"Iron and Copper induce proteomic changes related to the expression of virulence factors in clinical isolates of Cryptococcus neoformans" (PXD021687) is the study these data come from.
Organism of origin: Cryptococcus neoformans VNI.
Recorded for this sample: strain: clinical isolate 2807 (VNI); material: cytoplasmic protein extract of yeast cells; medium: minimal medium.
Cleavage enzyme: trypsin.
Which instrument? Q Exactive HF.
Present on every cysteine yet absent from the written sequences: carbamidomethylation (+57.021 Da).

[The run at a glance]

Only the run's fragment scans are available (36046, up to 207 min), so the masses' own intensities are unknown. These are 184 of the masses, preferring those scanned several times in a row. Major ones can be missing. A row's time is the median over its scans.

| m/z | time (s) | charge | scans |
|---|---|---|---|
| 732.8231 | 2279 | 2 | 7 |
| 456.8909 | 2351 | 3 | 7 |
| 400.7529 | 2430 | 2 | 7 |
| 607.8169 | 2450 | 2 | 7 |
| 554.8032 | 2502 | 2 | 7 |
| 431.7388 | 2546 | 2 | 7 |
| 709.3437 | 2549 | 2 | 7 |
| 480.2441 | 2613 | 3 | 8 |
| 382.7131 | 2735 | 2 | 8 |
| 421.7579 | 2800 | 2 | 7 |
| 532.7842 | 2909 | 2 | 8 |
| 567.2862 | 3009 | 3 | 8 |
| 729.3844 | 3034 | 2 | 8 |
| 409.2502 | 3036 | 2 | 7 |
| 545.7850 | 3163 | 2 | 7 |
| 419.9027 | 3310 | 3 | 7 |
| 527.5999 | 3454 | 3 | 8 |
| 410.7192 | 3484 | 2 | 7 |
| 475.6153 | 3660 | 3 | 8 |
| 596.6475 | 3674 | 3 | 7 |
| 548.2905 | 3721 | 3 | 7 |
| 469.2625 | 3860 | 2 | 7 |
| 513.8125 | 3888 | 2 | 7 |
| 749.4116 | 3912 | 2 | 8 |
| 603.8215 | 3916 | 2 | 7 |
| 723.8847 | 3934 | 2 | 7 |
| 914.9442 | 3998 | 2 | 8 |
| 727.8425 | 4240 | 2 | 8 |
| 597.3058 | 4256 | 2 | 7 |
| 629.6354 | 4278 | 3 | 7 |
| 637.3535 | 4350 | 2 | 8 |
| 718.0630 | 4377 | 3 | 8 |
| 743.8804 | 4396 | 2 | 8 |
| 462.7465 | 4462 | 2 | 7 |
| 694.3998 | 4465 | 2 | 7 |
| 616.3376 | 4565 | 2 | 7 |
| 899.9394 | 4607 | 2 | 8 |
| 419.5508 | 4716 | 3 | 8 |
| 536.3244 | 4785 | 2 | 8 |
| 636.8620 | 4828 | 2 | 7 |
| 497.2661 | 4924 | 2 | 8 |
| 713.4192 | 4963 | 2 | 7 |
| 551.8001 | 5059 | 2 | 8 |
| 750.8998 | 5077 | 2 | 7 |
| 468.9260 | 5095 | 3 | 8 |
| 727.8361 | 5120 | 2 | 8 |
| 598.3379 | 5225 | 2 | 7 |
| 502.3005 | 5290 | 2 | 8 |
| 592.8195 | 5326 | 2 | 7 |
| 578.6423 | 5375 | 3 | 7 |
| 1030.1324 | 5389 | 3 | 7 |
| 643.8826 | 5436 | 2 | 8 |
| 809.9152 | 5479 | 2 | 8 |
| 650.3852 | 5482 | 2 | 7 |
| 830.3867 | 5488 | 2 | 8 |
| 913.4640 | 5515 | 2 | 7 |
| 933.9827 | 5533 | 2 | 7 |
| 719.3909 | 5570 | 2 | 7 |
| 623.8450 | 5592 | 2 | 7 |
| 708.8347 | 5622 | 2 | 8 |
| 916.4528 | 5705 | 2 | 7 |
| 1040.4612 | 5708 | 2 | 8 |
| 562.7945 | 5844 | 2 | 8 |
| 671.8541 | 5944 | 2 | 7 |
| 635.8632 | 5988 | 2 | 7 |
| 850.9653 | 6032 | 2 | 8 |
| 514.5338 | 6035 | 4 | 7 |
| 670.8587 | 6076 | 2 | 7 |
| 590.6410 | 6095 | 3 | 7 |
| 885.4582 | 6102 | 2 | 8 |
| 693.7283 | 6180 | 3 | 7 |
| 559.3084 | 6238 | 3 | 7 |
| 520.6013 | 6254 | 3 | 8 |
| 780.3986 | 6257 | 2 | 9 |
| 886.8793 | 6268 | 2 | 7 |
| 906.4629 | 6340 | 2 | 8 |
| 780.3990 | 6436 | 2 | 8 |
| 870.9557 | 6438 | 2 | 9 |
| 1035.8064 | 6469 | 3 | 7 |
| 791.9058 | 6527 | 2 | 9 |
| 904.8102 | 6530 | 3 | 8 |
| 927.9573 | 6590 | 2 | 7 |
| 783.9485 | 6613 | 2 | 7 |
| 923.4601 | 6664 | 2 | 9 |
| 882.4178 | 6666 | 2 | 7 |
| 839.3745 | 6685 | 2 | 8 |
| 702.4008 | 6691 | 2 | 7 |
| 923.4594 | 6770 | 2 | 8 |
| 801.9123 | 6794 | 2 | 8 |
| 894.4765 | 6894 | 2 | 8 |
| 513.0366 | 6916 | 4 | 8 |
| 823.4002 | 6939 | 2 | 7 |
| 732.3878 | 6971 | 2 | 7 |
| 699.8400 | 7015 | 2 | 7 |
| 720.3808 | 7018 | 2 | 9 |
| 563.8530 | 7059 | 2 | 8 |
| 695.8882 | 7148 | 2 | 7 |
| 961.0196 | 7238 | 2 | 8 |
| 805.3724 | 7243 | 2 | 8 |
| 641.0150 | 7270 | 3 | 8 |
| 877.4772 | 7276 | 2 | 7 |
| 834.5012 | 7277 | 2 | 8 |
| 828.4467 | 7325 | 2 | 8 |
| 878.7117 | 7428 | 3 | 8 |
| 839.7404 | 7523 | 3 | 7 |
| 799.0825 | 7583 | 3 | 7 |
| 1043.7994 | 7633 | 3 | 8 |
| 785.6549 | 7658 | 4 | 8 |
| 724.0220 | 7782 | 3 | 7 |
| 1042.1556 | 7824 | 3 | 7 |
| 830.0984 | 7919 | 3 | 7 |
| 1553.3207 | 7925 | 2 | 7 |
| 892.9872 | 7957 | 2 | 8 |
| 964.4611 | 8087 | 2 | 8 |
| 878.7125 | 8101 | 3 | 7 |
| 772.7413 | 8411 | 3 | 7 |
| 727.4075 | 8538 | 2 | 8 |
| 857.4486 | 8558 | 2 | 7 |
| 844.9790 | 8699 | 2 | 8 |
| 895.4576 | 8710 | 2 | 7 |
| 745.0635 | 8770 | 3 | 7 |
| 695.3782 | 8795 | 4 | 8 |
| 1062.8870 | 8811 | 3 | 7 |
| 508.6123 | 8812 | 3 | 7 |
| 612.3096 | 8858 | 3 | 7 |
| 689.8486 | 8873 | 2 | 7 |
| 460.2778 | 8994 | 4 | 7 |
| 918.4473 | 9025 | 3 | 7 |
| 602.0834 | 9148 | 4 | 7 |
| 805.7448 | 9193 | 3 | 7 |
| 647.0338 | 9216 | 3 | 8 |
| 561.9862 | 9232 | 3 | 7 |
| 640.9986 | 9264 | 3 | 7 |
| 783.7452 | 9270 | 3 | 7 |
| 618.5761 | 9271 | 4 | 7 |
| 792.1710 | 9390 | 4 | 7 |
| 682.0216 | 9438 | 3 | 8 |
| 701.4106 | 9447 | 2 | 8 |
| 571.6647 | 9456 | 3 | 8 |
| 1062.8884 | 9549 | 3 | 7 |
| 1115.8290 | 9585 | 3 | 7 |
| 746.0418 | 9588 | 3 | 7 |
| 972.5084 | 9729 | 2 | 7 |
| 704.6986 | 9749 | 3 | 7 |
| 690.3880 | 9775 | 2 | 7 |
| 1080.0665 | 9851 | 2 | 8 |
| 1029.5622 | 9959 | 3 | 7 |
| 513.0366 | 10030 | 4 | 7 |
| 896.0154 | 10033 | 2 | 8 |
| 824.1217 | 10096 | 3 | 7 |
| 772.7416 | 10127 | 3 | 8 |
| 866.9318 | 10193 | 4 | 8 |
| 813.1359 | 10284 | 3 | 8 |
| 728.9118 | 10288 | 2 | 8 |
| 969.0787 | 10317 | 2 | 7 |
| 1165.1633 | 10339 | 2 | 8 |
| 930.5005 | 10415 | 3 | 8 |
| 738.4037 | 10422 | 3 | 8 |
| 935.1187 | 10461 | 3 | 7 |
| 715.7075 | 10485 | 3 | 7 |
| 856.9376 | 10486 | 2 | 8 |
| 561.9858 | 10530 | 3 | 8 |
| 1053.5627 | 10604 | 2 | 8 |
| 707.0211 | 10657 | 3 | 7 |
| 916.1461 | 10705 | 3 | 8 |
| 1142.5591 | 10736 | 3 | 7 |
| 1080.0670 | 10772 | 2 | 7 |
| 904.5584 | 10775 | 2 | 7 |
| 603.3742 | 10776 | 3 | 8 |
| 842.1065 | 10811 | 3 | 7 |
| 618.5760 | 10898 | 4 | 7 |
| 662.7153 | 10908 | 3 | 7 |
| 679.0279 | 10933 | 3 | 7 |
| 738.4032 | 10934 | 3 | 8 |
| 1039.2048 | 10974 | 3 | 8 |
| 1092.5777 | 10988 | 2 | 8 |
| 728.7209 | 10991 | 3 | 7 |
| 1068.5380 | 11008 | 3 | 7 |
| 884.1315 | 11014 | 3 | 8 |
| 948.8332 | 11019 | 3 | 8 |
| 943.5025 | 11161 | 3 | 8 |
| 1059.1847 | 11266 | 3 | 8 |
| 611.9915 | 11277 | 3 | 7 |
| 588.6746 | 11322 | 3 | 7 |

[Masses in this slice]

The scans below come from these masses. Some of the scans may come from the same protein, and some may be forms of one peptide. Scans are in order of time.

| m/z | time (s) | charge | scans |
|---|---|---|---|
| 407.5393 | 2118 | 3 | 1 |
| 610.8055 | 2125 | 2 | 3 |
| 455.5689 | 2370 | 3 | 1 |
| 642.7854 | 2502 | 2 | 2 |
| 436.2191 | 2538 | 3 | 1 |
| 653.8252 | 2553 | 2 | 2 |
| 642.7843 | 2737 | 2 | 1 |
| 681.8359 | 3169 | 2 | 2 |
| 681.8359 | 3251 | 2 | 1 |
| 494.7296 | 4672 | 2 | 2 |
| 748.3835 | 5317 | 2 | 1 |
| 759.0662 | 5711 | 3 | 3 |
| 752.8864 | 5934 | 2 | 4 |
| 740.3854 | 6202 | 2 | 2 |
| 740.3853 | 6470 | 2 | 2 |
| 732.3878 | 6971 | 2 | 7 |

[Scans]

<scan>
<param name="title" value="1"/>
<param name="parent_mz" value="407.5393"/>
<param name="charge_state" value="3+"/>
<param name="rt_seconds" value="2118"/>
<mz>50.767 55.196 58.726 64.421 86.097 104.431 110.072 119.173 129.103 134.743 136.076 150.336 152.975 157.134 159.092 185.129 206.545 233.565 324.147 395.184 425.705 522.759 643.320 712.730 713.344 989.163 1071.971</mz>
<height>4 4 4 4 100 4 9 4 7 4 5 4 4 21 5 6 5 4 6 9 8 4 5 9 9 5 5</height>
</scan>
Possible identities:
1. LAWHASGTYSK (highly likely)
Source protein: Cytochrome c peroxidase, mitochondrial (CCP1, Q6URB0)
Fragment annotation:
| m/z | ion |
|---|---|
| 86.10 | immonium L/I |
| 110.07 | immonium H |
| 129.10 | y1-H2O |
| 136.08 | immonium Y |
| 157.13 | a2 |
| 159.09 | immonium W |
| 185.13 | b2 |
| 324.15 | internal WH |
| 395.18 | internal AWH |
| 425.71 | y8++ |
| 713.34 | y7 |

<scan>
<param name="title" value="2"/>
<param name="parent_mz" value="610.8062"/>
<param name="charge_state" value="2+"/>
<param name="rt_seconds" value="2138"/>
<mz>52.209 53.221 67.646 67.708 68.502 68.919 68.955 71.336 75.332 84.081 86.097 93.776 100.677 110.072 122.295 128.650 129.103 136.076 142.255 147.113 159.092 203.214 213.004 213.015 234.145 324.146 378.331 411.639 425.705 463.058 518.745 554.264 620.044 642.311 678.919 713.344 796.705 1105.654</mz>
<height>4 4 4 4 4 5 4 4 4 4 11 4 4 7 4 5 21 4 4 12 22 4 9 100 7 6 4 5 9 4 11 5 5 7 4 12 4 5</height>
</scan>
Possible identities:
1. LAWHASGTYSK (almost certain)
Source protein: Cytochrome c peroxidase, mitochondrial (CCP1, Q6URB0)
Fragment annotation:
| m/z | ion |
|---|---|
| 84.08 | immonium K-NH3 |
| 86.10 | immonium L/I |
| 110.07 | immonium H |
| 129.10 | y1-H2O |
| 136.08 | immonium Y |
| 147.11 | y1 |
| 159.09 | immonium W |
| 234.15 | y2 |
| 425.71 | y8++ |
| 518.75 | y9++ |
| 554.26 | y10++ |
| 642.31 | y6 |
| 713.34 | y7 |

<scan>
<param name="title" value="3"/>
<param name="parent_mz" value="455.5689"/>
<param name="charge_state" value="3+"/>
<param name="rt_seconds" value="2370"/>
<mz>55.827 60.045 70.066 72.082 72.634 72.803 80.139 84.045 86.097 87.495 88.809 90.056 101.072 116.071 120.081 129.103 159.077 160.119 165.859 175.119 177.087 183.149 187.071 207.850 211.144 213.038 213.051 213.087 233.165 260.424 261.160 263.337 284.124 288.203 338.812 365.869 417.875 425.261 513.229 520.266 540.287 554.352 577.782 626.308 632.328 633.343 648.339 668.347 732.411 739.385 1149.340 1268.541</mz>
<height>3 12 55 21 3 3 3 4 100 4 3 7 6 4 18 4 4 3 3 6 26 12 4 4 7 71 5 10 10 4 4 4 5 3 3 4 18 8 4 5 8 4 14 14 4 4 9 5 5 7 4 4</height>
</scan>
Possible identities:
1. LPDATQAQDHLR (almost certain)
Source protein: Cytochrome c peroxidase, mitochondrial (CCP1, Q6URB0)
Fragment annotation:
| m/z | ion |
|---|---|
| 70.07 | immonium P |
| 84.05 | immonium Q-NH3 |
| 86.10 | immonium L/I |
| 101.07 | immonium Q |
| 159.08 | internal DA-CO |
| 175.12 | y1 |
| 183.15 | a2 |
| 187.07 | internal DA |
| 211.14 | b2 |
| 213.09 | internal PD |
| 284.12 | internal PDA |
| 288.20 | y2 |
| 417.88 | y11+++ |
| 425.26 | y3 |
| 513.23 | internal PDATQ |
| 520.27 | y9++ |
| 540.29 | y4 |
| 577.78 | y10++ |
| 626.31 | b6 |
| 668.35 | y5 |
| 739.39 | y6 |

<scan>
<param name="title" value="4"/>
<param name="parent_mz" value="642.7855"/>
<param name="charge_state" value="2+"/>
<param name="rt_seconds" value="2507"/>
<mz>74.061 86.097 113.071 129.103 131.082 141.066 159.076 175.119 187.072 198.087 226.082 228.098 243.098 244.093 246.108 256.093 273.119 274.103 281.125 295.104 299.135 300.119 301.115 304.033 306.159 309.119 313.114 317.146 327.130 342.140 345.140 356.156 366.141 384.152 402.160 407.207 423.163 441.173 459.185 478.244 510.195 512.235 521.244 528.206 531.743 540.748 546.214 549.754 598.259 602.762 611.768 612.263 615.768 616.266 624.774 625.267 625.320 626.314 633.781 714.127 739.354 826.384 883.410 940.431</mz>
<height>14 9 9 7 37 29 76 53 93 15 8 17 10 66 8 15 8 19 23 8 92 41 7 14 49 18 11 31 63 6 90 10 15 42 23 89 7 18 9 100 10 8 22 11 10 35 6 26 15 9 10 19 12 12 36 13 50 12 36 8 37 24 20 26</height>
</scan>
Possible identities:
1. ADGTGGSNFATMR (almost certain)
Source protein: Cytochrome c peroxidase, mitochondrial (CCP1, Q6URB0)
Fragment annotation:
| m/z | ion |
|---|---|
| 74.06 | immonium T |
| 159.08 | a2 |
| 175.12 | y1 |
| 187.07 | b2 |
| 226.08 | b3-H2O |
| 244.09 | b3 |
| 256.09 | internal DGT-H2O |
| 273.12 | internal GTGG |
| 274.10 | internal DGT |
| 306.16 | y2 |
| 317.15 | a4 |
| 327.13 | b4-H2O |
| 345.14 | b4 |
| 384.15 | b5-H2O |
| 402.16 | b5 |
| 407.21 | y3 |
| 441.17 | b6-H2O |
| 459.19 | b6 |
| 478.24 | y4 |
| 512.24 | y10-H2O++ |
| 521.24 | y10++ |
| 528.21 | b7-H2O |
| 540.75 | y11-H2O++ |
| 546.21 | b7 |
| 549.75 | y11++ |
| 598.26 | y12-H2O++ |
| 633.78 | prec-H2O++ |
| 739.35 | y6 |
| 826.38 | y7 |
| 883.41 | y8 |
| 940.43 | y9 |

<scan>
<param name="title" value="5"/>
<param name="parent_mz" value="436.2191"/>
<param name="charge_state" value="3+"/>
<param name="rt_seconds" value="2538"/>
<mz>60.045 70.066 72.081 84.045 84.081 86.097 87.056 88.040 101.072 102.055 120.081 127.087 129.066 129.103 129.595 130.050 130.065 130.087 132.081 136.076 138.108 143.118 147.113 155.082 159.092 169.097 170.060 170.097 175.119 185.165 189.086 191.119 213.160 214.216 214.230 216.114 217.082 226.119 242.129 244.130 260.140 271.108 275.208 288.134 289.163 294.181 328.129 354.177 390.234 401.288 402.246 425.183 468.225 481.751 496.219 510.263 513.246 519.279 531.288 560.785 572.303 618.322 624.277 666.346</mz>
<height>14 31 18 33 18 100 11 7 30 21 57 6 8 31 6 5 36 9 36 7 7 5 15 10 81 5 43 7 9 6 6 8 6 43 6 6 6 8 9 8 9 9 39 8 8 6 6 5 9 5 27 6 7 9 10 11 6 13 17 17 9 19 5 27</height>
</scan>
Possible identities:
1. WTGPAQFEDKK (almost certain)
Source protein: Cytochrome c peroxidase, mitochondrial (CCP1, Q6URB0)
Fragment annotation:
| m/z | ion |
|---|---|
| 70.07 | immonium P |
| 84.05 | immonium E-H2O |
| 84.08 | immonium K-NH3 |
| 88.04 | immonium D |
| 101.07 | immonium Q |
| 102.06 | immonium E |
| 120.08 | immonium F |
| 129.10 | y1-H2O |
| 129.60 | y2-NH3++ |
| 130.09 | y1-NH3 |
| 138.11 | y2++ |
| 147.11 | y1 |
| 159.09 | immonium W |
| 226.12 | internal GPA |
| 260.14 | y4++ |
| 275.21 | y2 |
| 288.13 | b2 |
| 354.18 | internal GPAQ |
| 390.23 | y3 |
| 481.75 | y8++ |
| 510.26 | y9++ |
| 513.25 | b5 |
| 519.28 | y4 |
| 560.79 | y10++ |
| 624.28 | b6-NH3 |
| 666.35 | y5 |
Probable second peptide in the scan: NSKIEISELNR [z=3] - y1 175.12, y2 289.16, y3 402.25, y4 531.29, b5 572.30, y5 618.32

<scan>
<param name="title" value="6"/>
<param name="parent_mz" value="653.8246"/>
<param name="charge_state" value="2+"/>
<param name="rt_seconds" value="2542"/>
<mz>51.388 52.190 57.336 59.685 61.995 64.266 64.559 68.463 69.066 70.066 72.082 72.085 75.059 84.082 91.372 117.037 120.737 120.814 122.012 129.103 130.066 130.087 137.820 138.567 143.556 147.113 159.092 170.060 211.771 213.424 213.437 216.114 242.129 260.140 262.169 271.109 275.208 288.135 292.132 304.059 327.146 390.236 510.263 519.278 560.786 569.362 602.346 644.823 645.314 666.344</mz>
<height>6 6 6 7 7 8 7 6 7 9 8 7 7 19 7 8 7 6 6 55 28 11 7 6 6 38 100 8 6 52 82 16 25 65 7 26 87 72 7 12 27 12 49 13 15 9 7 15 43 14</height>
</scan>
The same neutral mass as scan 5, at another charge and at about the same time. Shared peaks include scan 5's b2, y1, y2, y3, y4, y5, y9++ and y10++.
Possible identities:
1. WTGPAQFEDKK (almost certain)
Source protein: Cytochrome c peroxidase, mitochondrial (CCP1, Q6URB0)
Fragment annotation:
| m/z | ion |
|---|---|
| 70.07 | immonium P |
| 84.08 | immonium K-NH3 |
| 129.10 | y1-H2O |
| 130.09 | y1-NH3 |
| 147.11 | y1 |
| 159.09 | immonium W |
| 260.14 | a2 |
| 275.21 | y2 |
| 288.14 | b2 |
| 327.15 | b3-H2O |
| 390.24 | y3 |
| 510.26 | y9++ |
| 519.28 | y4 |
| 560.79 | y10++ |
| 644.82 | prec-H2O++ |
| 645.31 | prec-NH3++ |
| 666.34 | y5 |

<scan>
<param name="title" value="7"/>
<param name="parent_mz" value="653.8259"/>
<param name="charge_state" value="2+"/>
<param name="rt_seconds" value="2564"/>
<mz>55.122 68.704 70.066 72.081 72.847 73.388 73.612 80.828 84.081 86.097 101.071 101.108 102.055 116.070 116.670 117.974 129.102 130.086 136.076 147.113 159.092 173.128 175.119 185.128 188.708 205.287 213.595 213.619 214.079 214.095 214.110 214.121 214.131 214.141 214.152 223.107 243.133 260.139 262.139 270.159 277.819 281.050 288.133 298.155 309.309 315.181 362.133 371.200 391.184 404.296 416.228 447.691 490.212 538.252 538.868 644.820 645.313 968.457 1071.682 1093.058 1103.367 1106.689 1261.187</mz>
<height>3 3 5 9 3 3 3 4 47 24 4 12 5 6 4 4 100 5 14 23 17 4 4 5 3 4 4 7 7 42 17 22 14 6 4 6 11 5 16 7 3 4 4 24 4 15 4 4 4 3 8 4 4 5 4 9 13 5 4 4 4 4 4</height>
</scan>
Possible identities:
1. KWTGPAQFEDK (almost certain)
Source protein: Cytochrome c peroxidase, mitochondrial (CCP1, Q6URB0)
Fragment annotation:
| m/z | ion |
|---|---|
| 70.07 | immonium P |
| 84.08 | immonium K-NH3 |
| 101.07 | immonium Q |
| 101.11 | a1 |
| 102.06 | immonium E |
| 129.10 | y1-H2O |
| 130.09 | y1-NH3 |
| 147.11 | y1 |
| 159.09 | immonium W |
| 262.14 | y2 |
| 298.16 | b2-NH3 |
| 315.18 | b2 |
| 391.18 | y3 |
| 416.23 | b3 |
| 538.25 | y4 |
| 644.82 | prec-H2O++ |
| 645.31 | prec-NH3++ |

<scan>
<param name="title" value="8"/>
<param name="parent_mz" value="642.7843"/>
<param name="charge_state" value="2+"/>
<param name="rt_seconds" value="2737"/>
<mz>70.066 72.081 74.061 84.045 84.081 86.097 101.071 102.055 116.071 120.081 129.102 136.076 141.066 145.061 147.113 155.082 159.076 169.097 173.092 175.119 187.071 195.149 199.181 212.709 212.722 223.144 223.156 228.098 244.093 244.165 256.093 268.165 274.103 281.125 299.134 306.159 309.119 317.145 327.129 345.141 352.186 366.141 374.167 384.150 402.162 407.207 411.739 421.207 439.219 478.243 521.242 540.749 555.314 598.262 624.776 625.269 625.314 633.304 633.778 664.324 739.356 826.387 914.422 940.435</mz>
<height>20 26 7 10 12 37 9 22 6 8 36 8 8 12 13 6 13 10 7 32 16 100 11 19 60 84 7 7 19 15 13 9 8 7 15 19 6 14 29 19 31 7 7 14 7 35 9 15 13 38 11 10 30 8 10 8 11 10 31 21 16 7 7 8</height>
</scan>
Same precursor as scan 4, but 4 min later. The peaks in common include that scan's y1, y2, y3, y4, y6, y7, y9 and y10++.
Possible identities:
1. ADGTGGSNFATMR (almost certain)
Source protein: Cytochrome c peroxidase, mitochondrial (CCP1, Q6URB0)
Fragment annotation:
| m/z | ion |
|---|---|
| 74.06 | immonium T |
| 120.08 | immonium F |
| 159.08 | a2 |
| 175.12 | y1 |
| 187.07 | b2 |
| 244.09 | b3 |
| 256.09 | internal DGT-H2O |
| 274.10 | internal DGT |
| 306.16 | y2 |
| 317.15 | a4 |
| 327.13 | b4-H2O |
| 345.14 | b4 |
| 374.17 | a5 |
| 384.15 | b5-H2O |
| 402.16 | b5 |
| 407.21 | y3 |
| 478.24 | y4 |
| 521.24 | y10++ |
| 540.75 | y11-H2O++ |
| 598.26 | y12-H2O++ |
| 625.31 | y5 |
| 633.78 | prec-H2O++ |
| 739.36 | y6 |
| 826.39 | y7 |
| 940.44 | y9 |

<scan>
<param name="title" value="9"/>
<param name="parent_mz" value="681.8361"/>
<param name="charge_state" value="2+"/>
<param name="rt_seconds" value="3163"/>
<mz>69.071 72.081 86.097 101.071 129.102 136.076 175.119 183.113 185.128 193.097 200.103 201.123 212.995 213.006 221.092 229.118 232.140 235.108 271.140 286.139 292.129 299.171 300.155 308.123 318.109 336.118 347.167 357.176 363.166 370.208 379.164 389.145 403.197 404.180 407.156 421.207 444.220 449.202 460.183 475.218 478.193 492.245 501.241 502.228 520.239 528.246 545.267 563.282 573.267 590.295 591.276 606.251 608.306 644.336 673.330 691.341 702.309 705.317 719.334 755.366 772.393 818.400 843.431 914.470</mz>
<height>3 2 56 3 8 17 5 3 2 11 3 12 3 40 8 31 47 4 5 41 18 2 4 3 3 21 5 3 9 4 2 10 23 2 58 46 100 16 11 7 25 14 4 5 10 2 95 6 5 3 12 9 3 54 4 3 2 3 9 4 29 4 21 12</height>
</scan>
Possible identities:
1. IDGYAAQVTPDGR (almost certain)
Source protein: Cytochrome c peroxidase, mitochondrial (CCP1, Q6URB0)
Fragment annotation:
| m/z | ion |
|---|---|
| 72.08 | immonium V |
| 86.10 | immonium L/I |
| 101.07 | immonium Q |
| 136.08 | immonium Y |
| 175.12 | y1 |
| 193.10 | internal GY-CO |
| 200.10 | internal AQ |
| 201.12 | a2 |
| 221.09 | internal GY |
| 229.12 | b2 |
| 232.14 | y2 |
| 235.11 | internal YA |
| 271.14 | internal AAQ |
| 286.14 | b3 |
| 292.13 | internal GYA |
| 299.17 | internal AQV |
| 336.12 | internal DGY |
| 347.17 | y3 |
| 363.17 | internal GYAA |
| 370.21 | internal AAQV |
| 407.16 | internal DGYA |
| 421.21 | a4 |
| 444.22 | y4 |
| 449.20 | b4 |
| 492.25 | a5 |
| 502.23 | b5-H2O |
| 520.24 | b5 |
| 528.25 | y5-NH3 |
| 545.27 | y5 |
| 563.28 | a6 |
| 573.27 | b6-H2O |
| 591.28 | b6 |
| 644.34 | y6 |
| 691.34 | a7 |
| 702.31 | b7-NH3 |
| 719.33 | b7 |
| 755.37 | y7-NH3 |
| 772.39 | y7 |
| 818.40 | b8 |
| 843.43 | y8 |
| 914.47 | y9 |

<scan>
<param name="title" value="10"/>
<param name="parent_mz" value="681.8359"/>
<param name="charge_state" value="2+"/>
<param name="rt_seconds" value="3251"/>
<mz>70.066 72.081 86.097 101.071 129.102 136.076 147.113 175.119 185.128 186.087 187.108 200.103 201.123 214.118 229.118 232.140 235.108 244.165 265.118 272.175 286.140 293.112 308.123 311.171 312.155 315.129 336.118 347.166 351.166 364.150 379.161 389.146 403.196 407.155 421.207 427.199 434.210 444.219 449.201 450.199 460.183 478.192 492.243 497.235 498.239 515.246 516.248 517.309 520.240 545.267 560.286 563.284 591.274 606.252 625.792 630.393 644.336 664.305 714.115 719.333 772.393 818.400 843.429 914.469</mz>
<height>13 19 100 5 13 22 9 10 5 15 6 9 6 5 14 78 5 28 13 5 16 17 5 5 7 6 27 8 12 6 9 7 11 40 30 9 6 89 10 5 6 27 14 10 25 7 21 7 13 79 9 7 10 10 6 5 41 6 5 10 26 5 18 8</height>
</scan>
Same precursor as scan 9. Shared peaks include scan 9's y2, y3, y4, y5, y6, y7, y8 and y9.
Possible identities:
1. IDGYAAQVTPDGR (almost certain)
Source protein: Cytochrome c peroxidase, mitochondrial (CCP1, Q6URB0)
Fragment annotation:
| m/z | ion |
|---|---|
| 70.07 | immonium P |
| 72.08 | immonium V |
| 86.10 | immonium L/I |
| 101.07 | immonium Q |
| 136.08 | immonium Y |
| 175.12 | y1 |
| 200.10 | internal AQ |
| 201.12 | a2 |
| 229.12 | b2 |
| 232.14 | y2 |
| 235.11 | internal YA |
| 286.14 | b3 |
| 336.12 | internal DGY |
| 347.17 | y3 |
| 407.16 | internal DGYA |
| 421.21 | a4 |
| 444.22 | y4 |
| 449.20 | b4 |
| 492.24 | a5 |
| 520.24 | b5 |
| 545.27 | y5 |
| 563.28 | a6 |
| 591.27 | b6 |
| 644.34 | y6 |
| 719.33 | b7 |
| 772.39 | y7 |
| 818.40 | b8 |
| 843.43 | y8 |
| 914.47 | y9 |

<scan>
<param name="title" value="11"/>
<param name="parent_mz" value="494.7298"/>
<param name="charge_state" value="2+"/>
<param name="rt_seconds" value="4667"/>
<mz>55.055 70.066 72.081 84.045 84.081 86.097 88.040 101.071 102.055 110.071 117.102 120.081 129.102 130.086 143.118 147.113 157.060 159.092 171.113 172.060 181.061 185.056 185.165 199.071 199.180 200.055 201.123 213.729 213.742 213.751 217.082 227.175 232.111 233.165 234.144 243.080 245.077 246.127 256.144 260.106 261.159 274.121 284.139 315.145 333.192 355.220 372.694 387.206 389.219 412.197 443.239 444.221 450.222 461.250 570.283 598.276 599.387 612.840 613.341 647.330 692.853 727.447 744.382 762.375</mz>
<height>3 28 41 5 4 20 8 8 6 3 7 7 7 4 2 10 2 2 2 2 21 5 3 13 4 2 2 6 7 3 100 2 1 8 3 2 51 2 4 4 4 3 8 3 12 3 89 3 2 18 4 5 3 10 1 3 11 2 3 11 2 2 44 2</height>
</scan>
Possible identities:
1. DEPWQWK (almost certain)
Source protein: Cytochrome c peroxidase, mitochondrial (CCP1, Q6URB0)
Fragment annotation:
| m/z | ion |
|---|---|
| 70.07 | immonium P |
| 84.05 | immonium E-H2O |
| 84.08 | immonium K-NH3 |
| 88.04 | a1 |
| 101.07 | immonium Q |
| 102.06 | immonium E |
| 129.10 | y1-H2O |
| 130.09 | y1-NH3 |
| 147.11 | y1 |
| 159.09 | immonium W |
| 217.08 | a2 |
| 245.08 | b2 |
| 256.14 | internal PW-CO |
| 284.14 | internal PW |
| 315.15 | internal WQ |
| 333.19 | y2 |
| 372.69 | y5++ |
| 412.20 | internal PWQ |
| 443.24 | y3-H2O |
| 444.22 | y3-NH3 |
| 461.25 | y3 |
| 598.28 | internal PWQW |
| 647.33 | y4 |
| 744.38 | y5 |

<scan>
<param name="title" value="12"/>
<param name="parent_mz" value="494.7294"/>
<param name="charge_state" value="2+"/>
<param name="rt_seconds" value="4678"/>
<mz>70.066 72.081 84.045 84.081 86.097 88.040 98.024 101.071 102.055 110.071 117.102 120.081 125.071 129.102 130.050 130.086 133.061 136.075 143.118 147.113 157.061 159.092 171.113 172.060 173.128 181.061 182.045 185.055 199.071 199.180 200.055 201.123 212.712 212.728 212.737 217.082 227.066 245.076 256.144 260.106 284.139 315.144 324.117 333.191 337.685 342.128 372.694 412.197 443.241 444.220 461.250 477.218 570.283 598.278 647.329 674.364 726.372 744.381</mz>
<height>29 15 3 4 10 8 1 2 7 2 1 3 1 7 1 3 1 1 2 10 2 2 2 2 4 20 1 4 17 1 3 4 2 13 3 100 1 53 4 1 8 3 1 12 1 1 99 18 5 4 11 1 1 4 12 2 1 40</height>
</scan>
The same precursor as scan 11 and at about the same time. The peaks in common include scan 11's b2, y1, y2, y3, y4, y5 and y5++.
Possible identities:
1. DEPWQWK (almost certain)
Source protein: Cytochrome c peroxidase, mitochondrial (CCP1, Q6URB0)
Fragment annotation:
| m/z | ion |
|---|---|
| 70.07 | immonium P |
| 84.05 | immonium E-H2O |
| 84.08 | immonium K-NH3 |
| 88.04 | a1 |
| 101.07 | immonium Q |
| 102.06 | immonium E |
| 129.10 | y1-H2O |
| 130.09 | y1-NH3 |
| 147.11 | y1 |
| 159.09 | immonium W |
| 217.08 | a2 |
| 227.07 | b2-H2O |
| 245.08 | b2 |
| 256.14 | internal PW-CO |
| 284.14 | internal PW |
| 315.14 | internal WQ |
| 324.12 | b3-H2O |
| 333.19 | y2 |
| 342.13 | b3 |
| 372.69 | y5++ |
| 412.20 | internal PWQ |
| 443.24 | y3-H2O |
| 444.22 | y3-NH3 |
| 461.25 | y3 |
| 598.28 | internal PWQW |
| 647.33 | y4 |
| 744.38 | y5 |

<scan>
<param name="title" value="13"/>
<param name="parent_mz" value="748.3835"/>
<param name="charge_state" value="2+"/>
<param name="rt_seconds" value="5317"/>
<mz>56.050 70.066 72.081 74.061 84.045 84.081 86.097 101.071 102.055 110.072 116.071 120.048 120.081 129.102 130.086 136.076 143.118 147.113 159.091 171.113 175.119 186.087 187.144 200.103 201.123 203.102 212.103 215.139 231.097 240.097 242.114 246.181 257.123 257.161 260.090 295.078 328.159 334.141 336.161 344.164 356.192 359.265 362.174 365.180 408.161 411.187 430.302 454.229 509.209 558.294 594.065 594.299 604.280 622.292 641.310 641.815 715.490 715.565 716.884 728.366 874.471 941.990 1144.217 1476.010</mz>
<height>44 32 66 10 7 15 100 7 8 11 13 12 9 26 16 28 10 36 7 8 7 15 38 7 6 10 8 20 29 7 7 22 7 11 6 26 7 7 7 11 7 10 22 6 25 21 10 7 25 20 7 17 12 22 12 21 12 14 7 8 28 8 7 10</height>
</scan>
Possible identities:
1. TLM(ox)M(ox)LPTDMALVK (almost certain)
Source protein: Cytochrome c peroxidase, mitochondrial (CCP1, Q6URB0)
Fragment annotation:
| m/z | ion |
|---|---|
| 70.07 | immonium P |
| 72.08 | immonium V |
| 74.06 | a1 |
| 84.08 | immonium K-NH3 |
| 86.10 | immonium L/I |
| 129.10 | y1-H2O |
| 130.09 | y1-NH3 |
| 147.11 | y1 |
| 187.14 | a2 |
| 215.14 | b2 |
| 246.18 | y2 |
| 295.08 | internal M(ox)M(ox) |
| 344.16 | b3-H2O |
| 359.27 | y3 |
| 362.17 | b3 |
| 408.16 | internal LM(ox)M(ox) |
| 430.30 | y4 |
| 509.21 | b4 |
| 558.29 | b5-CH4SO |
| 594.30 | a5 |
| 604.28 | b5-H2O |
| 622.29 | b5 |
| 641.31 | y11++ |
| 874.47 | y8 |

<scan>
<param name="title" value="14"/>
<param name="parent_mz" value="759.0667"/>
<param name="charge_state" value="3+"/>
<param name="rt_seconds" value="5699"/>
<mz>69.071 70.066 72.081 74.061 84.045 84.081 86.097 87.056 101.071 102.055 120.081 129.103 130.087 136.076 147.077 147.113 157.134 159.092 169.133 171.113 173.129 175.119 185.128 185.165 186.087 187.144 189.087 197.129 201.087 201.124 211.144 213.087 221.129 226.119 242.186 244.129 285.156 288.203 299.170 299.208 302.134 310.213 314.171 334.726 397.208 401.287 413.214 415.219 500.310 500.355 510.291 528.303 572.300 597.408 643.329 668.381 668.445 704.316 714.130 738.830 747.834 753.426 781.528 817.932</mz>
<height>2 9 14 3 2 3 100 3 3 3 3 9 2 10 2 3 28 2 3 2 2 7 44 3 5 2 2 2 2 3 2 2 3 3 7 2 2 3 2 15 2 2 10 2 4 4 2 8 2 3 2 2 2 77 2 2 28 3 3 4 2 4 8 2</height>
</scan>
Possible identities:
1. IAETLDKEGYDDGSLAPVLLR (almost certain)
Source protein: Cytochrome c peroxidase, mitochondrial (CCP1, Q6URB0)
Fragment annotation:
| m/z | ion |
|---|---|
| 70.07 | immonium P |
| 72.08 | immonium V |
| 74.06 | immonium T |
| 84.05 | immonium E-H2O |
| 84.08 | immonium K-NH3 |
| 86.10 | immonium L/I |
| 102.06 | immonium E |
| 136.08 | immonium Y |
| 157.13 | a2 |
| 169.13 | internal PV-CO |
| 173.13 | internal SL-CO |
| 175.12 | y1 |
| 185.13 | b2 |
| 197.13 | internal PV |
| 201.09 | internal AE |
| 201.12 | internal SL |
| 244.13 | internal DK |
| 288.20 | y2 |
| 299.21 | y5++ |
| 302.13 | internal AET |
| 310.21 | internal PVL |
| 314.17 | b3 |
| 334.73 | y6++ |
| 397.21 | b4-H2O |
| 401.29 | y3 |
| 415.22 | b4 |
| 500.31 | a5 |
| 500.36 | y4 |
| 510.29 | b5-H2O |
| 528.30 | b5 |
| 597.41 | y5 |
| 643.33 | b6 |
| 668.45 | y6 |
| 704.32 | b13++ |
| 738.83 | b14-H2O++ |
| 747.83 | b14++ |
| 781.53 | y7 |

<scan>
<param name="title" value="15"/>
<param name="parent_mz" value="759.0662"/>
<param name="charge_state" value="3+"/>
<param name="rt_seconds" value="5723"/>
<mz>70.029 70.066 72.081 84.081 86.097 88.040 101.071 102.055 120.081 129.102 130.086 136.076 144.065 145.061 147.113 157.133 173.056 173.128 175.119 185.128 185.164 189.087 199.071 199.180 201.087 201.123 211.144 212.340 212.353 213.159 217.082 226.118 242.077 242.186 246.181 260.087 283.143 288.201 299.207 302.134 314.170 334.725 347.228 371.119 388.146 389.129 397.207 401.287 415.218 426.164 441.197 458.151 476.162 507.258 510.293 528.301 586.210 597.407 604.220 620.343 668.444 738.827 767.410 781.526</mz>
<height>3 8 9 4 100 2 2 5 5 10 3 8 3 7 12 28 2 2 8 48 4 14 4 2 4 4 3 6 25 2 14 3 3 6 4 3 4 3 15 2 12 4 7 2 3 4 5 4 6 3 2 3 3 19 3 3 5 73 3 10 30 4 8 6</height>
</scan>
The same precursor as scan 14 and at about the same time. The peaks in common include scan 14's y1, y2, y3, y5, y5++, y6, y6++ and y7.
Possible identities:
1. IAETLDKEGYDDGSLAPVLLR (almost certain)
Source protein: Cytochrome c peroxidase, mitochondrial (CCP1, Q6URB0)
Fragment annotation:
| m/z | ion |
|---|---|
| 70.07 | immonium P |
| 72.08 | immonium V |
| 84.08 | immonium K-NH3 |
| 86.10 | immonium L/I |
| 88.04 | immonium D |
| 102.06 | immonium E |
| 136.08 | immonium Y |
| 145.06 | internal GS |
| 157.13 | a2 |
| 173.06 | internal DG |
| 173.13 | internal SL-CO |
| 175.12 | y1 |
| 185.13 | b2 |
| 185.16 | internal VL-CO |
| 201.09 | internal AE |
| 201.12 | internal SL |
| 213.16 | internal VL |
| 242.08 | internal DGS-H2O |
| 260.09 | internal DGS |
| 288.20 | y2 |
| 299.21 | y5++ |
| 302.13 | internal AET |
| 314.17 | b3 |
| 334.73 | y6++ |
| 397.21 | b4-H2O |
| 401.29 | y3 |
| 415.22 | b4 |
| 510.29 | b5-H2O |
| 528.30 | b5 |
| 597.41 | y5 |
| 668.44 | y6 |
| 738.83 | b14-H2O++ |
| 781.53 | y7 |

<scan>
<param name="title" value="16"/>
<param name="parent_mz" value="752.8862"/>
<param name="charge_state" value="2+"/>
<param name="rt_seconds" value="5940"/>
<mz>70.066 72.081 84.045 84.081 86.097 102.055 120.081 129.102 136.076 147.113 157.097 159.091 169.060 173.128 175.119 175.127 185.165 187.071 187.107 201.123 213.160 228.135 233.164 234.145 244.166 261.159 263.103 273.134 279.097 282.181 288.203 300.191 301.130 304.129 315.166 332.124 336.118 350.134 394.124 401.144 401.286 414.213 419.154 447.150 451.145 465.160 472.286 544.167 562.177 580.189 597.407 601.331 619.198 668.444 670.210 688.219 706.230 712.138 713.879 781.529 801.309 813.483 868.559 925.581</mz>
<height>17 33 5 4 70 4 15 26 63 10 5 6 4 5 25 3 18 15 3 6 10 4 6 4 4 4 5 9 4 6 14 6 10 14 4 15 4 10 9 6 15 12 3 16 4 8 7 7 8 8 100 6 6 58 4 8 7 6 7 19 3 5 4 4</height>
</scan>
Relative to scan 15, this peptide measures about 770.42 Da lighter. Recurring here: scan 15's y1, y2, y3, y5, y6 and y7.
Possible identities:
1. EGYDDGSLAPVLLR (almost certain)
Source protein: Cytochrome c peroxidase, mitochondrial (CCP1, Q6URB0)
Fragment annotation:
| m/z | ion |
|---|---|
| 70.07 | immonium P |
| 72.08 | immonium V |
| 84.05 | immonium E-H2O |
| 86.10 | immonium L/I |
| 102.06 | a1 |
| 136.08 | immonium Y |
| 169.06 | b2-H2O |
| 173.13 | internal SL-CO |
| 175.12 | y1 |
| 185.17 | internal VL-CO |
| 187.07 | b2 |
| 201.12 | internal SL |
| 213.16 | internal VL |
| 279.10 | internal YD |
| 282.18 | internal LAP |
| 288.20 | y2 |
| 332.12 | b3-H2O |
| 336.12 | internal GYD |
| 350.13 | b3 |
| 394.12 | internal YDD |
| 401.29 | y3 |
| 447.15 | b4-H2O |
| 451.15 | internal GYDD |
| 465.16 | b4 |
| 562.18 | b5-H2O |
| 580.19 | b5 |
| 597.41 | y5 |
| 619.20 | b6-H2O |
| 668.44 | y6 |
| 706.23 | b7-H2O |
| 781.53 | y7 |
| 868.56 | y8 |
| 925.58 | y9 |

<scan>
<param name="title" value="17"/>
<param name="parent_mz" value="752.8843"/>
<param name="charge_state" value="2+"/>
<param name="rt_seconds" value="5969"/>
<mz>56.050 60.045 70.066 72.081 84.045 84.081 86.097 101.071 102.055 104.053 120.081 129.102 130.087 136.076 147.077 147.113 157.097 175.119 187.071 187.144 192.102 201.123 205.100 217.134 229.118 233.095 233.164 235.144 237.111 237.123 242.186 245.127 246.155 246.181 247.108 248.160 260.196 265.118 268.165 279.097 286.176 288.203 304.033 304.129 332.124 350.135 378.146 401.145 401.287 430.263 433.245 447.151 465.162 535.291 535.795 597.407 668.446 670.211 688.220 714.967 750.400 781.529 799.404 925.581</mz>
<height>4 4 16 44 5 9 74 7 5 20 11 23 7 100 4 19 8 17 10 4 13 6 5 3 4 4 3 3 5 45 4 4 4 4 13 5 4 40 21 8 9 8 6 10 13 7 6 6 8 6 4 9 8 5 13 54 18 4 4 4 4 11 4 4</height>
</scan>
The same precursor as scan 16 and at about the same time. Recurring here: that scan's b4, y1, y2, y3, y5, y6, y7 and y9.
Possible identities:
1. EGYDDGSLAPVLLR (almost certain)
Source protein: Cytochrome c peroxidase, mitochondrial (CCP1, Q6URB0)
Fragment annotation:
| m/z | ion |
|---|---|
| 60.05 | immonium S |
| 70.07 | immonium P |
| 72.08 | immonium V |
| 84.05 | immonium E-H2O |
| 86.10 | immonium L/I |
| 102.06 | a1 |
| 136.08 | immonium Y |
| 175.12 | y1 |
| 187.07 | b2 |
| 201.12 | internal SL |
| 268.17 | internal APV |
| 279.10 | internal YD |
| 288.20 | y2 |
| 332.12 | b3-H2O |
| 350.14 | b3 |
| 401.29 | y3 |
| 447.15 | b4-H2O |
| 465.16 | b4 |
| 597.41 | y5 |
| 668.45 | y6 |
| 781.53 | y7 |
| 925.58 | y9 |

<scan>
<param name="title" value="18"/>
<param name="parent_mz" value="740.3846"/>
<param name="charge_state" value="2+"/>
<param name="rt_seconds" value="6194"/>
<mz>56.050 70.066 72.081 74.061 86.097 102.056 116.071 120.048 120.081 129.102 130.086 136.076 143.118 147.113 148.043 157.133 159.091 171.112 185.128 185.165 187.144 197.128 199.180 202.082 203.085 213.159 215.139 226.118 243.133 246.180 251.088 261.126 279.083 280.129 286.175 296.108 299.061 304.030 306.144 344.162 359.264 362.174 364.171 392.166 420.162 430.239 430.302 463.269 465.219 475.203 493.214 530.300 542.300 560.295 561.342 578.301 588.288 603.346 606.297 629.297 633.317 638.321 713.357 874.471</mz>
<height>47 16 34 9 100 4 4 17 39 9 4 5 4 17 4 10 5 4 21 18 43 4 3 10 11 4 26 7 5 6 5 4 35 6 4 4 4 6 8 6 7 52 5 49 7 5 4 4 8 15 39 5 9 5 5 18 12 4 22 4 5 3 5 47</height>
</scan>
Relative to scan 13, the neutral mass is about 16.00 Da lighter. The peaks in common include scan 13's b2, b3, y1, y2, y3, y4 and y8. Moved by the same mass, divided by the ion's charge: scan 13's b4 to 493.21, b5 to 606.30, y11++ to 633.32.
Possible identities:
1. TLM(ox)MLPTDMALVK (almost certain)
Source protein: Cytochrome c peroxidase, mitochondrial (CCP1, Q6URB0)
Fragment annotation:
| m/z | ion |
|---|---|
| 70.07 | immonium P |
| 72.08 | immonium V |
| 74.06 | a1 |
| 86.10 | immonium L/I |
| 129.10 | y1-H2O |
| 130.09 | y1-NH3 |
| 147.11 | y1 |
| 157.13 | internal AL-CO |
| 185.13 | internal AL |
| 185.17 | internal LV-CO |
| 187.14 | a2 |
| 197.13 | b2-H2O |
| 203.09 | internal MA |
| 213.16 | internal LV |
| 215.14 | b2 |
| 246.18 | y2 |
| 251.09 | internal M(ox)M-CO |
| 261.13 | internal LM(ox) |
| 279.08 | internal M(ox)M |
| 344.16 | b3-H2O |
| 359.26 | y3 |
| 362.17 | b3 |
| 392.17 | internal LM(ox)M |
| 430.30 | y4 |
| 465.22 | a4 |
| 475.20 | b4-H2O |
| 493.21 | b4 |
| 542.30 | b5-CH4SO |
| 561.34 | y5 |
| 578.30 | a5 |
| 588.29 | b5-H2O |
| 606.30 | b5 |
| 629.30 | internal PTDMAL |
| 633.32 | y11++ |
| 874.47 | y8 |

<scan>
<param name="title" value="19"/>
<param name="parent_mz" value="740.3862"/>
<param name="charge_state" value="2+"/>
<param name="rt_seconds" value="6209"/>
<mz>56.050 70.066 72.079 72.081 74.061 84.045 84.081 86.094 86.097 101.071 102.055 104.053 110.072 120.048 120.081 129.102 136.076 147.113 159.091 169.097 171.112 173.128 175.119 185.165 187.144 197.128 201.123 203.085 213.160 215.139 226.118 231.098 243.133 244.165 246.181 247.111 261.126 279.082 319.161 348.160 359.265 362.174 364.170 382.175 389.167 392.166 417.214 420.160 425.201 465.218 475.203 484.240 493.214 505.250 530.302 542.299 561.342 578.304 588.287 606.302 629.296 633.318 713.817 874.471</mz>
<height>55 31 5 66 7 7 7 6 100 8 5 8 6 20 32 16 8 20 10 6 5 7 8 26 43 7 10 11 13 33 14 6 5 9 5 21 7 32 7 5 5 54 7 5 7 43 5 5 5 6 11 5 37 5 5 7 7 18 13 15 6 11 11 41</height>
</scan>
Same precursor as scan 18 and at about the same time. Recurring here: scan 18's b4, b5, y1, y2, y3, y5, y8 and y11++.
Possible identities:
1. TLM(ox)MLPTDMALVK (highly likely)
2. TLMM(ox)LPTDMALVK (less likely)
Too few site-determining ions to place the modification firmly.
Source protein: Cytochrome c peroxidase, mitochondrial (CCP1, Q6URB0)
Fragment annotation (first sequence):
| m/z | ion |
|---|---|
| 70.07 | immonium P |
| 72.08 | immonium V |
| 74.06 | a1 |
| 84.08 | immonium K-NH3 |
| 86.10 | immonium L/I |
| 104.05 | immonium M |
| 129.10 | y1-H2O |
| 147.11 | y1 |
| 185.17 | internal LV-CO |
| 187.14 | a2 |
| 197.13 | b2-H2O |
| 203.09 | internal MA |
| 213.16 | internal LV |
| 215.14 | b2 |
| 246.18 | y2 |
| 261.13 | internal LM(ox) |
| 279.08 | internal M(ox)M |
| 359.27 | y3 |
| 362.17 | b3 |
| 392.17 | internal LM(ox)M |
| 465.22 | a4 |
| 475.20 | b4-H2O |
| 493.21 | b4 |
| 505.25 | internal LM(ox)ML |
| 542.30 | b5-CH4SO |
| 561.34 | y5 |
| 578.30 | a5 |
| 588.29 | b5-H2O |
| 606.30 | b5 |
| 629.30 | internal PTDMAL |
| 633.32 | y11++ |
| 874.47 | y8 |

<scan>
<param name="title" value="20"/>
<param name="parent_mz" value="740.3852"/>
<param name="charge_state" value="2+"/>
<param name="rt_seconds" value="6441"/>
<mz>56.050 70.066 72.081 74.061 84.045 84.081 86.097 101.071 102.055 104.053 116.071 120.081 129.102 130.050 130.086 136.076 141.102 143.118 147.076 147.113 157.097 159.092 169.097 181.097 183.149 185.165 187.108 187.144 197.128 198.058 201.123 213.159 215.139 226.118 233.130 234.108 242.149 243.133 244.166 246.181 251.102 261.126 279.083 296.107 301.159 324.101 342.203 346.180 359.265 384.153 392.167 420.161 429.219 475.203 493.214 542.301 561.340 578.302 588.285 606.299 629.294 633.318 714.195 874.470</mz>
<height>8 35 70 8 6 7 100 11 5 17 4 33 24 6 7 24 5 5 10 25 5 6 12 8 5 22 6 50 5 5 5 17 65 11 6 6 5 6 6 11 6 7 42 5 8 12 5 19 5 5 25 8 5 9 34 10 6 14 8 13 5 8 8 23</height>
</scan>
Same precursor as scan 18, but 4 min later. A modification may sit on another residue here, which would move the fragments between the two sites. Shared peaks include that scan's b4, b5, y1, y2, y3, y5, y8 and y11++.
Possible identities:
1. TLMM(ox)LPTDMALVK (almost certain)
Source protein: Cytochrome c peroxidase, mitochondrial (CCP1, Q6URB0)
Fragment annotation:
| m/z | ion |
|---|---|
| 70.07 | immonium P |
| 72.08 | immonium V |
| 74.06 | a1 |
| 84.08 | immonium K-NH3 |
| 86.10 | immonium L/I |
| 104.05 | immonium M |
| 129.10 | y1-H2O |
| 130.09 | y1-NH3 |
| 147.11 | y1 |
| 185.17 | internal LV-CO |
| 187.14 | a2 |
| 197.13 | b2-H2O |
| 213.16 | internal LV |
| 215.14 | b2 |
| 233.13 | internal M(ox)L-CO |
| 246.18 | y2 |
| 261.13 | internal M(ox)L |
| 279.08 | internal MM(ox) |
| 346.18 | b3 |
| 359.27 | y3 |
| 392.17 | internal LMM(ox) |
| 429.22 | b4-CH4SO |
| 475.20 | b4-H2O |
| 493.21 | b4 |
| 542.30 | b5-CH4SO |
| 561.34 | y5 |
| 578.30 | a5 |
| 588.29 | b5-H2O |
| 606.30 | b5 |
| 629.29 | internal PTDMAL |
| 633.32 | y11++ |
| 874.47 | y8 |

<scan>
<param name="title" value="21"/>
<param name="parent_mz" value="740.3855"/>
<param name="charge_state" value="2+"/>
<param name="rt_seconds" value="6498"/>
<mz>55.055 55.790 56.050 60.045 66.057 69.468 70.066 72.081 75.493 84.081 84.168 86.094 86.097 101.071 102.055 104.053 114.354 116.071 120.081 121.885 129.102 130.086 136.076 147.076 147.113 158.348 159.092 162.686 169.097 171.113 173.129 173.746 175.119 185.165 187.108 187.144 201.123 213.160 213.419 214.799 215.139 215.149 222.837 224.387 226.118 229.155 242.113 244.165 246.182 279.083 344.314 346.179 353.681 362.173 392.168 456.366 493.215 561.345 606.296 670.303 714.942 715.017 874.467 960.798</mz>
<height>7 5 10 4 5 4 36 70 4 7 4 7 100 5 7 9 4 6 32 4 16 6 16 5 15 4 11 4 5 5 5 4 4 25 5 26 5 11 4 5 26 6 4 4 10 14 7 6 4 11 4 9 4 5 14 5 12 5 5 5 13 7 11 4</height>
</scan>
Same precursor as scan 20. Recurring here: that scan's b2, b3, b4, b5, y1, y2, y5 and y8.
Possible identities:
1. TLMM(ox)LPTDMALVK (more likely than not)
2. TLM(ox)MLPTDMALVK (less likely)
Too few site-determining ions to place the modification firmly.
Source protein: Cytochrome c peroxidase, mitochondrial (CCP1, Q6URB0)
Fragment annotation (first sequence):
| m/z | ion |
|---|---|
| 70.07 | immonium P |
| 72.08 | immonium V |
| 84.08 | immonium K-NH3 |
| 86.10 | immonium L/I |
| 104.05 | immonium M |
| 129.10 | y1-H2O |
| 130.09 | y1-NH3 |
| 147.11 | y1 |
| 185.17 | internal LV-CO |
| 187.14 | a2 |
| 213.16 | internal LV |
| 215.14 | b2 |
| 229.16 | y2-NH3 |
| 246.18 | y2 |
| 279.08 | internal MM(ox) |
| 346.18 | b3 |
| 392.17 | internal LMM(ox) |
| 493.22 | b4 |
| 561.35 | y5 |
| 606.30 | b5 |
| 874.47 | y8 |

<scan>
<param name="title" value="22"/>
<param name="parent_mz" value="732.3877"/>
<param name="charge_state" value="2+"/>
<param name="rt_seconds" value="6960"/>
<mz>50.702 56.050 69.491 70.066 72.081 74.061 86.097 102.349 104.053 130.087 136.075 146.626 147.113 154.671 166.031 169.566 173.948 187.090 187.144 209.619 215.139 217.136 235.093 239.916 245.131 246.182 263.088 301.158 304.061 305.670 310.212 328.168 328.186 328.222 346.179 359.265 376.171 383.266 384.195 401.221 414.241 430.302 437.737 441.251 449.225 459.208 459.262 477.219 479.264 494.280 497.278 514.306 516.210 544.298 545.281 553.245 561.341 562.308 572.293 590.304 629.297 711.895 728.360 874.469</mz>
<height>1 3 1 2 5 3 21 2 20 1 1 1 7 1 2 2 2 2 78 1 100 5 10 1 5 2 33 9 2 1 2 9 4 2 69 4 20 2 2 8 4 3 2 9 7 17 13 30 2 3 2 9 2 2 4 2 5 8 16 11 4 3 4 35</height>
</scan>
Compared with scan 18, the neutral mass is about 15.99 Da lighter. Shared peaks include that scan's b2, y1, y2, y3, y4, y5 and y8. Shifted by that mass: scan 18's b3 to 346.18, b4 to 477.22, b5 to 590.30.
Possible identities:
1. TLMMLPTDMALVK (almost certain)
Source protein: Cytochrome c peroxidase, mitochondrial (CCP1, Q6URB0)
Fragment annotation:
| m/z | ion |
|---|---|
| 70.07 | immonium P |
| 72.08 | immonium V |
| 74.06 | a1 |
| 86.10 | immonium L/I |
| 104.05 | immonium M |
| 130.09 | y1-NH3 |
| 147.11 | y1 |
| 187.14 | a2 |
| 215.14 | b2 |
| 217.14 | internal LM-CO |
| 235.09 | internal MM-CO |
| 245.13 | internal LM |
| 246.18 | y2 |
| 263.09 | internal MM |
| 328.17 | b3-H2O |
| 346.18 | b3 |
| 359.27 | y3 |
| 376.17 | internal LMM |
| 430.30 | y4 |
| 437.74 | y8++ |
| 449.23 | a4 |
| 459.21 | b4-H2O |
| 477.22 | b4 |
| 494.28 | y9++ |
| 516.21 | internal PTDMA |
| 561.34 | y5 |
| 562.31 | a5 |
| 572.29 | b5-H2O |
| 590.30 | b5 |
| 629.30 | internal PTDMAL |
| 874.47 | y8 |

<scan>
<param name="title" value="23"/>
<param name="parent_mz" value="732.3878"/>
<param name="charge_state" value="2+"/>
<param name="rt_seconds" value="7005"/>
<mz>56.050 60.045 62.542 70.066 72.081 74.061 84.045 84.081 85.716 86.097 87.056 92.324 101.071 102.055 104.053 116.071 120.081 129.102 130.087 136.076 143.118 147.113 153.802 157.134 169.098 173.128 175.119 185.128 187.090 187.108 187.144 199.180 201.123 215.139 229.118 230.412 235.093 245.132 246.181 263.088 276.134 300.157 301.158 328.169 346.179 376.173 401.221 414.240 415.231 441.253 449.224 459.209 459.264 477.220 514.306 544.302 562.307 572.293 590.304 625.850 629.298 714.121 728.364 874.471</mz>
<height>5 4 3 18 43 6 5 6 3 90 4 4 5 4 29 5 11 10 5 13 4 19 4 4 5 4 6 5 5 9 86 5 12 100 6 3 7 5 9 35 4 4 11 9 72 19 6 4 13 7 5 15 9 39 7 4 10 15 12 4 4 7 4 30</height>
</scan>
Same precursor as scan 22. The peaks in common include that scan's b2, b3, b4, b5, y1, y2 and y8.
Possible identities:
1. TLMMLPTDMALVK (almost certain)
Source protein: Cytochrome c peroxidase, mitochondrial (CCP1, Q6URB0)
Fragment annotation:
| m/z | ion |
|---|---|
| 70.07 | immonium P |
| 72.08 | immonium V |
| 74.06 | a1 |
| 84.08 | immonium K-NH3 |
| 86.10 | immonium L/I |
| 104.05 | immonium M |
| 129.10 | y1-H2O |
| 130.09 | y1-NH3 |
| 147.11 | y1 |
| 157.13 | internal AL-CO |
| 185.13 | internal AL |
| 187.14 | a2 |
| 215.14 | b2 |
| 235.09 | internal MM-CO |
| 245.13 | internal LM |
| 246.18 | y2 |
| 263.09 | internal MM |
| 328.17 | b3-H2O |
| 346.18 | b3 |
| 376.17 | internal LMM |
| 449.22 | a4 |
| 459.21 | b4-H2O |
| 477.22 | b4 |
| 562.31 | a5 |
| 572.29 | b5-H2O |
| 590.30 | b5 |
| 629.30 | internal PTDMAL |
| 874.47 | y8 |

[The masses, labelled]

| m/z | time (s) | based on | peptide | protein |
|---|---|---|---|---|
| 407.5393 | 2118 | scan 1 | LAWHASGTYSK | CCP1 |
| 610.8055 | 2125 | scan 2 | LAWHASGTYSK | CCP1 |
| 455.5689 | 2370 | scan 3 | LPDATQAQDHLR | CCP1 |
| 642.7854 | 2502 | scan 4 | ADGTGGSNFATMR | CCP1 |
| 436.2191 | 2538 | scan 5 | WTGPAQFEDKK | CCP1 |
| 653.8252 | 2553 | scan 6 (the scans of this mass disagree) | WTGPAQFEDKK | CCP1 |
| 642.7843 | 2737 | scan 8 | ADGTGGSNFATMR | CCP1 |
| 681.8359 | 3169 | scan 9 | IDGYAAQVTPDGR | CCP1 |
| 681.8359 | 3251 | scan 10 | IDGYAAQVTPDGR | CCP1 |
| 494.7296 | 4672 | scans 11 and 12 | DEPWQWK | CCP1 |
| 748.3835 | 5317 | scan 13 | TLM(ox)M(ox)LPTDMALVK | CCP1 |
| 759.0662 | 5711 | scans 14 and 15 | IAETLDKEGYDDGSLAPVLLR | CCP1 |
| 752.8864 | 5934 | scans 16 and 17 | EGYDDGSLAPVLLR | CCP1 |
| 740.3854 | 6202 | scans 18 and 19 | TLM(ox)MLPTDMALVK | CCP1 |
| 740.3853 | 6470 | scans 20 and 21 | TLMM(ox)LPTDMALVK | CCP1 |
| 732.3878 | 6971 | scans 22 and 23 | TLMMLPTDMALVK | CCP1 |

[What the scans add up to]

- Scans 1, 2, 3, 4, 5, 6, 7, 8, 9, 10, 11, 12, 13, 14, 15, 16, 17, 18, 19, 20, 21, 22 and 23: 10 peptides of Cytochrome c peroxidase, mitochondrial (CCP1, Q6URB0). These scans cover residues 114-158, 217-241, 294-312 and 315-327 of its 377 residues.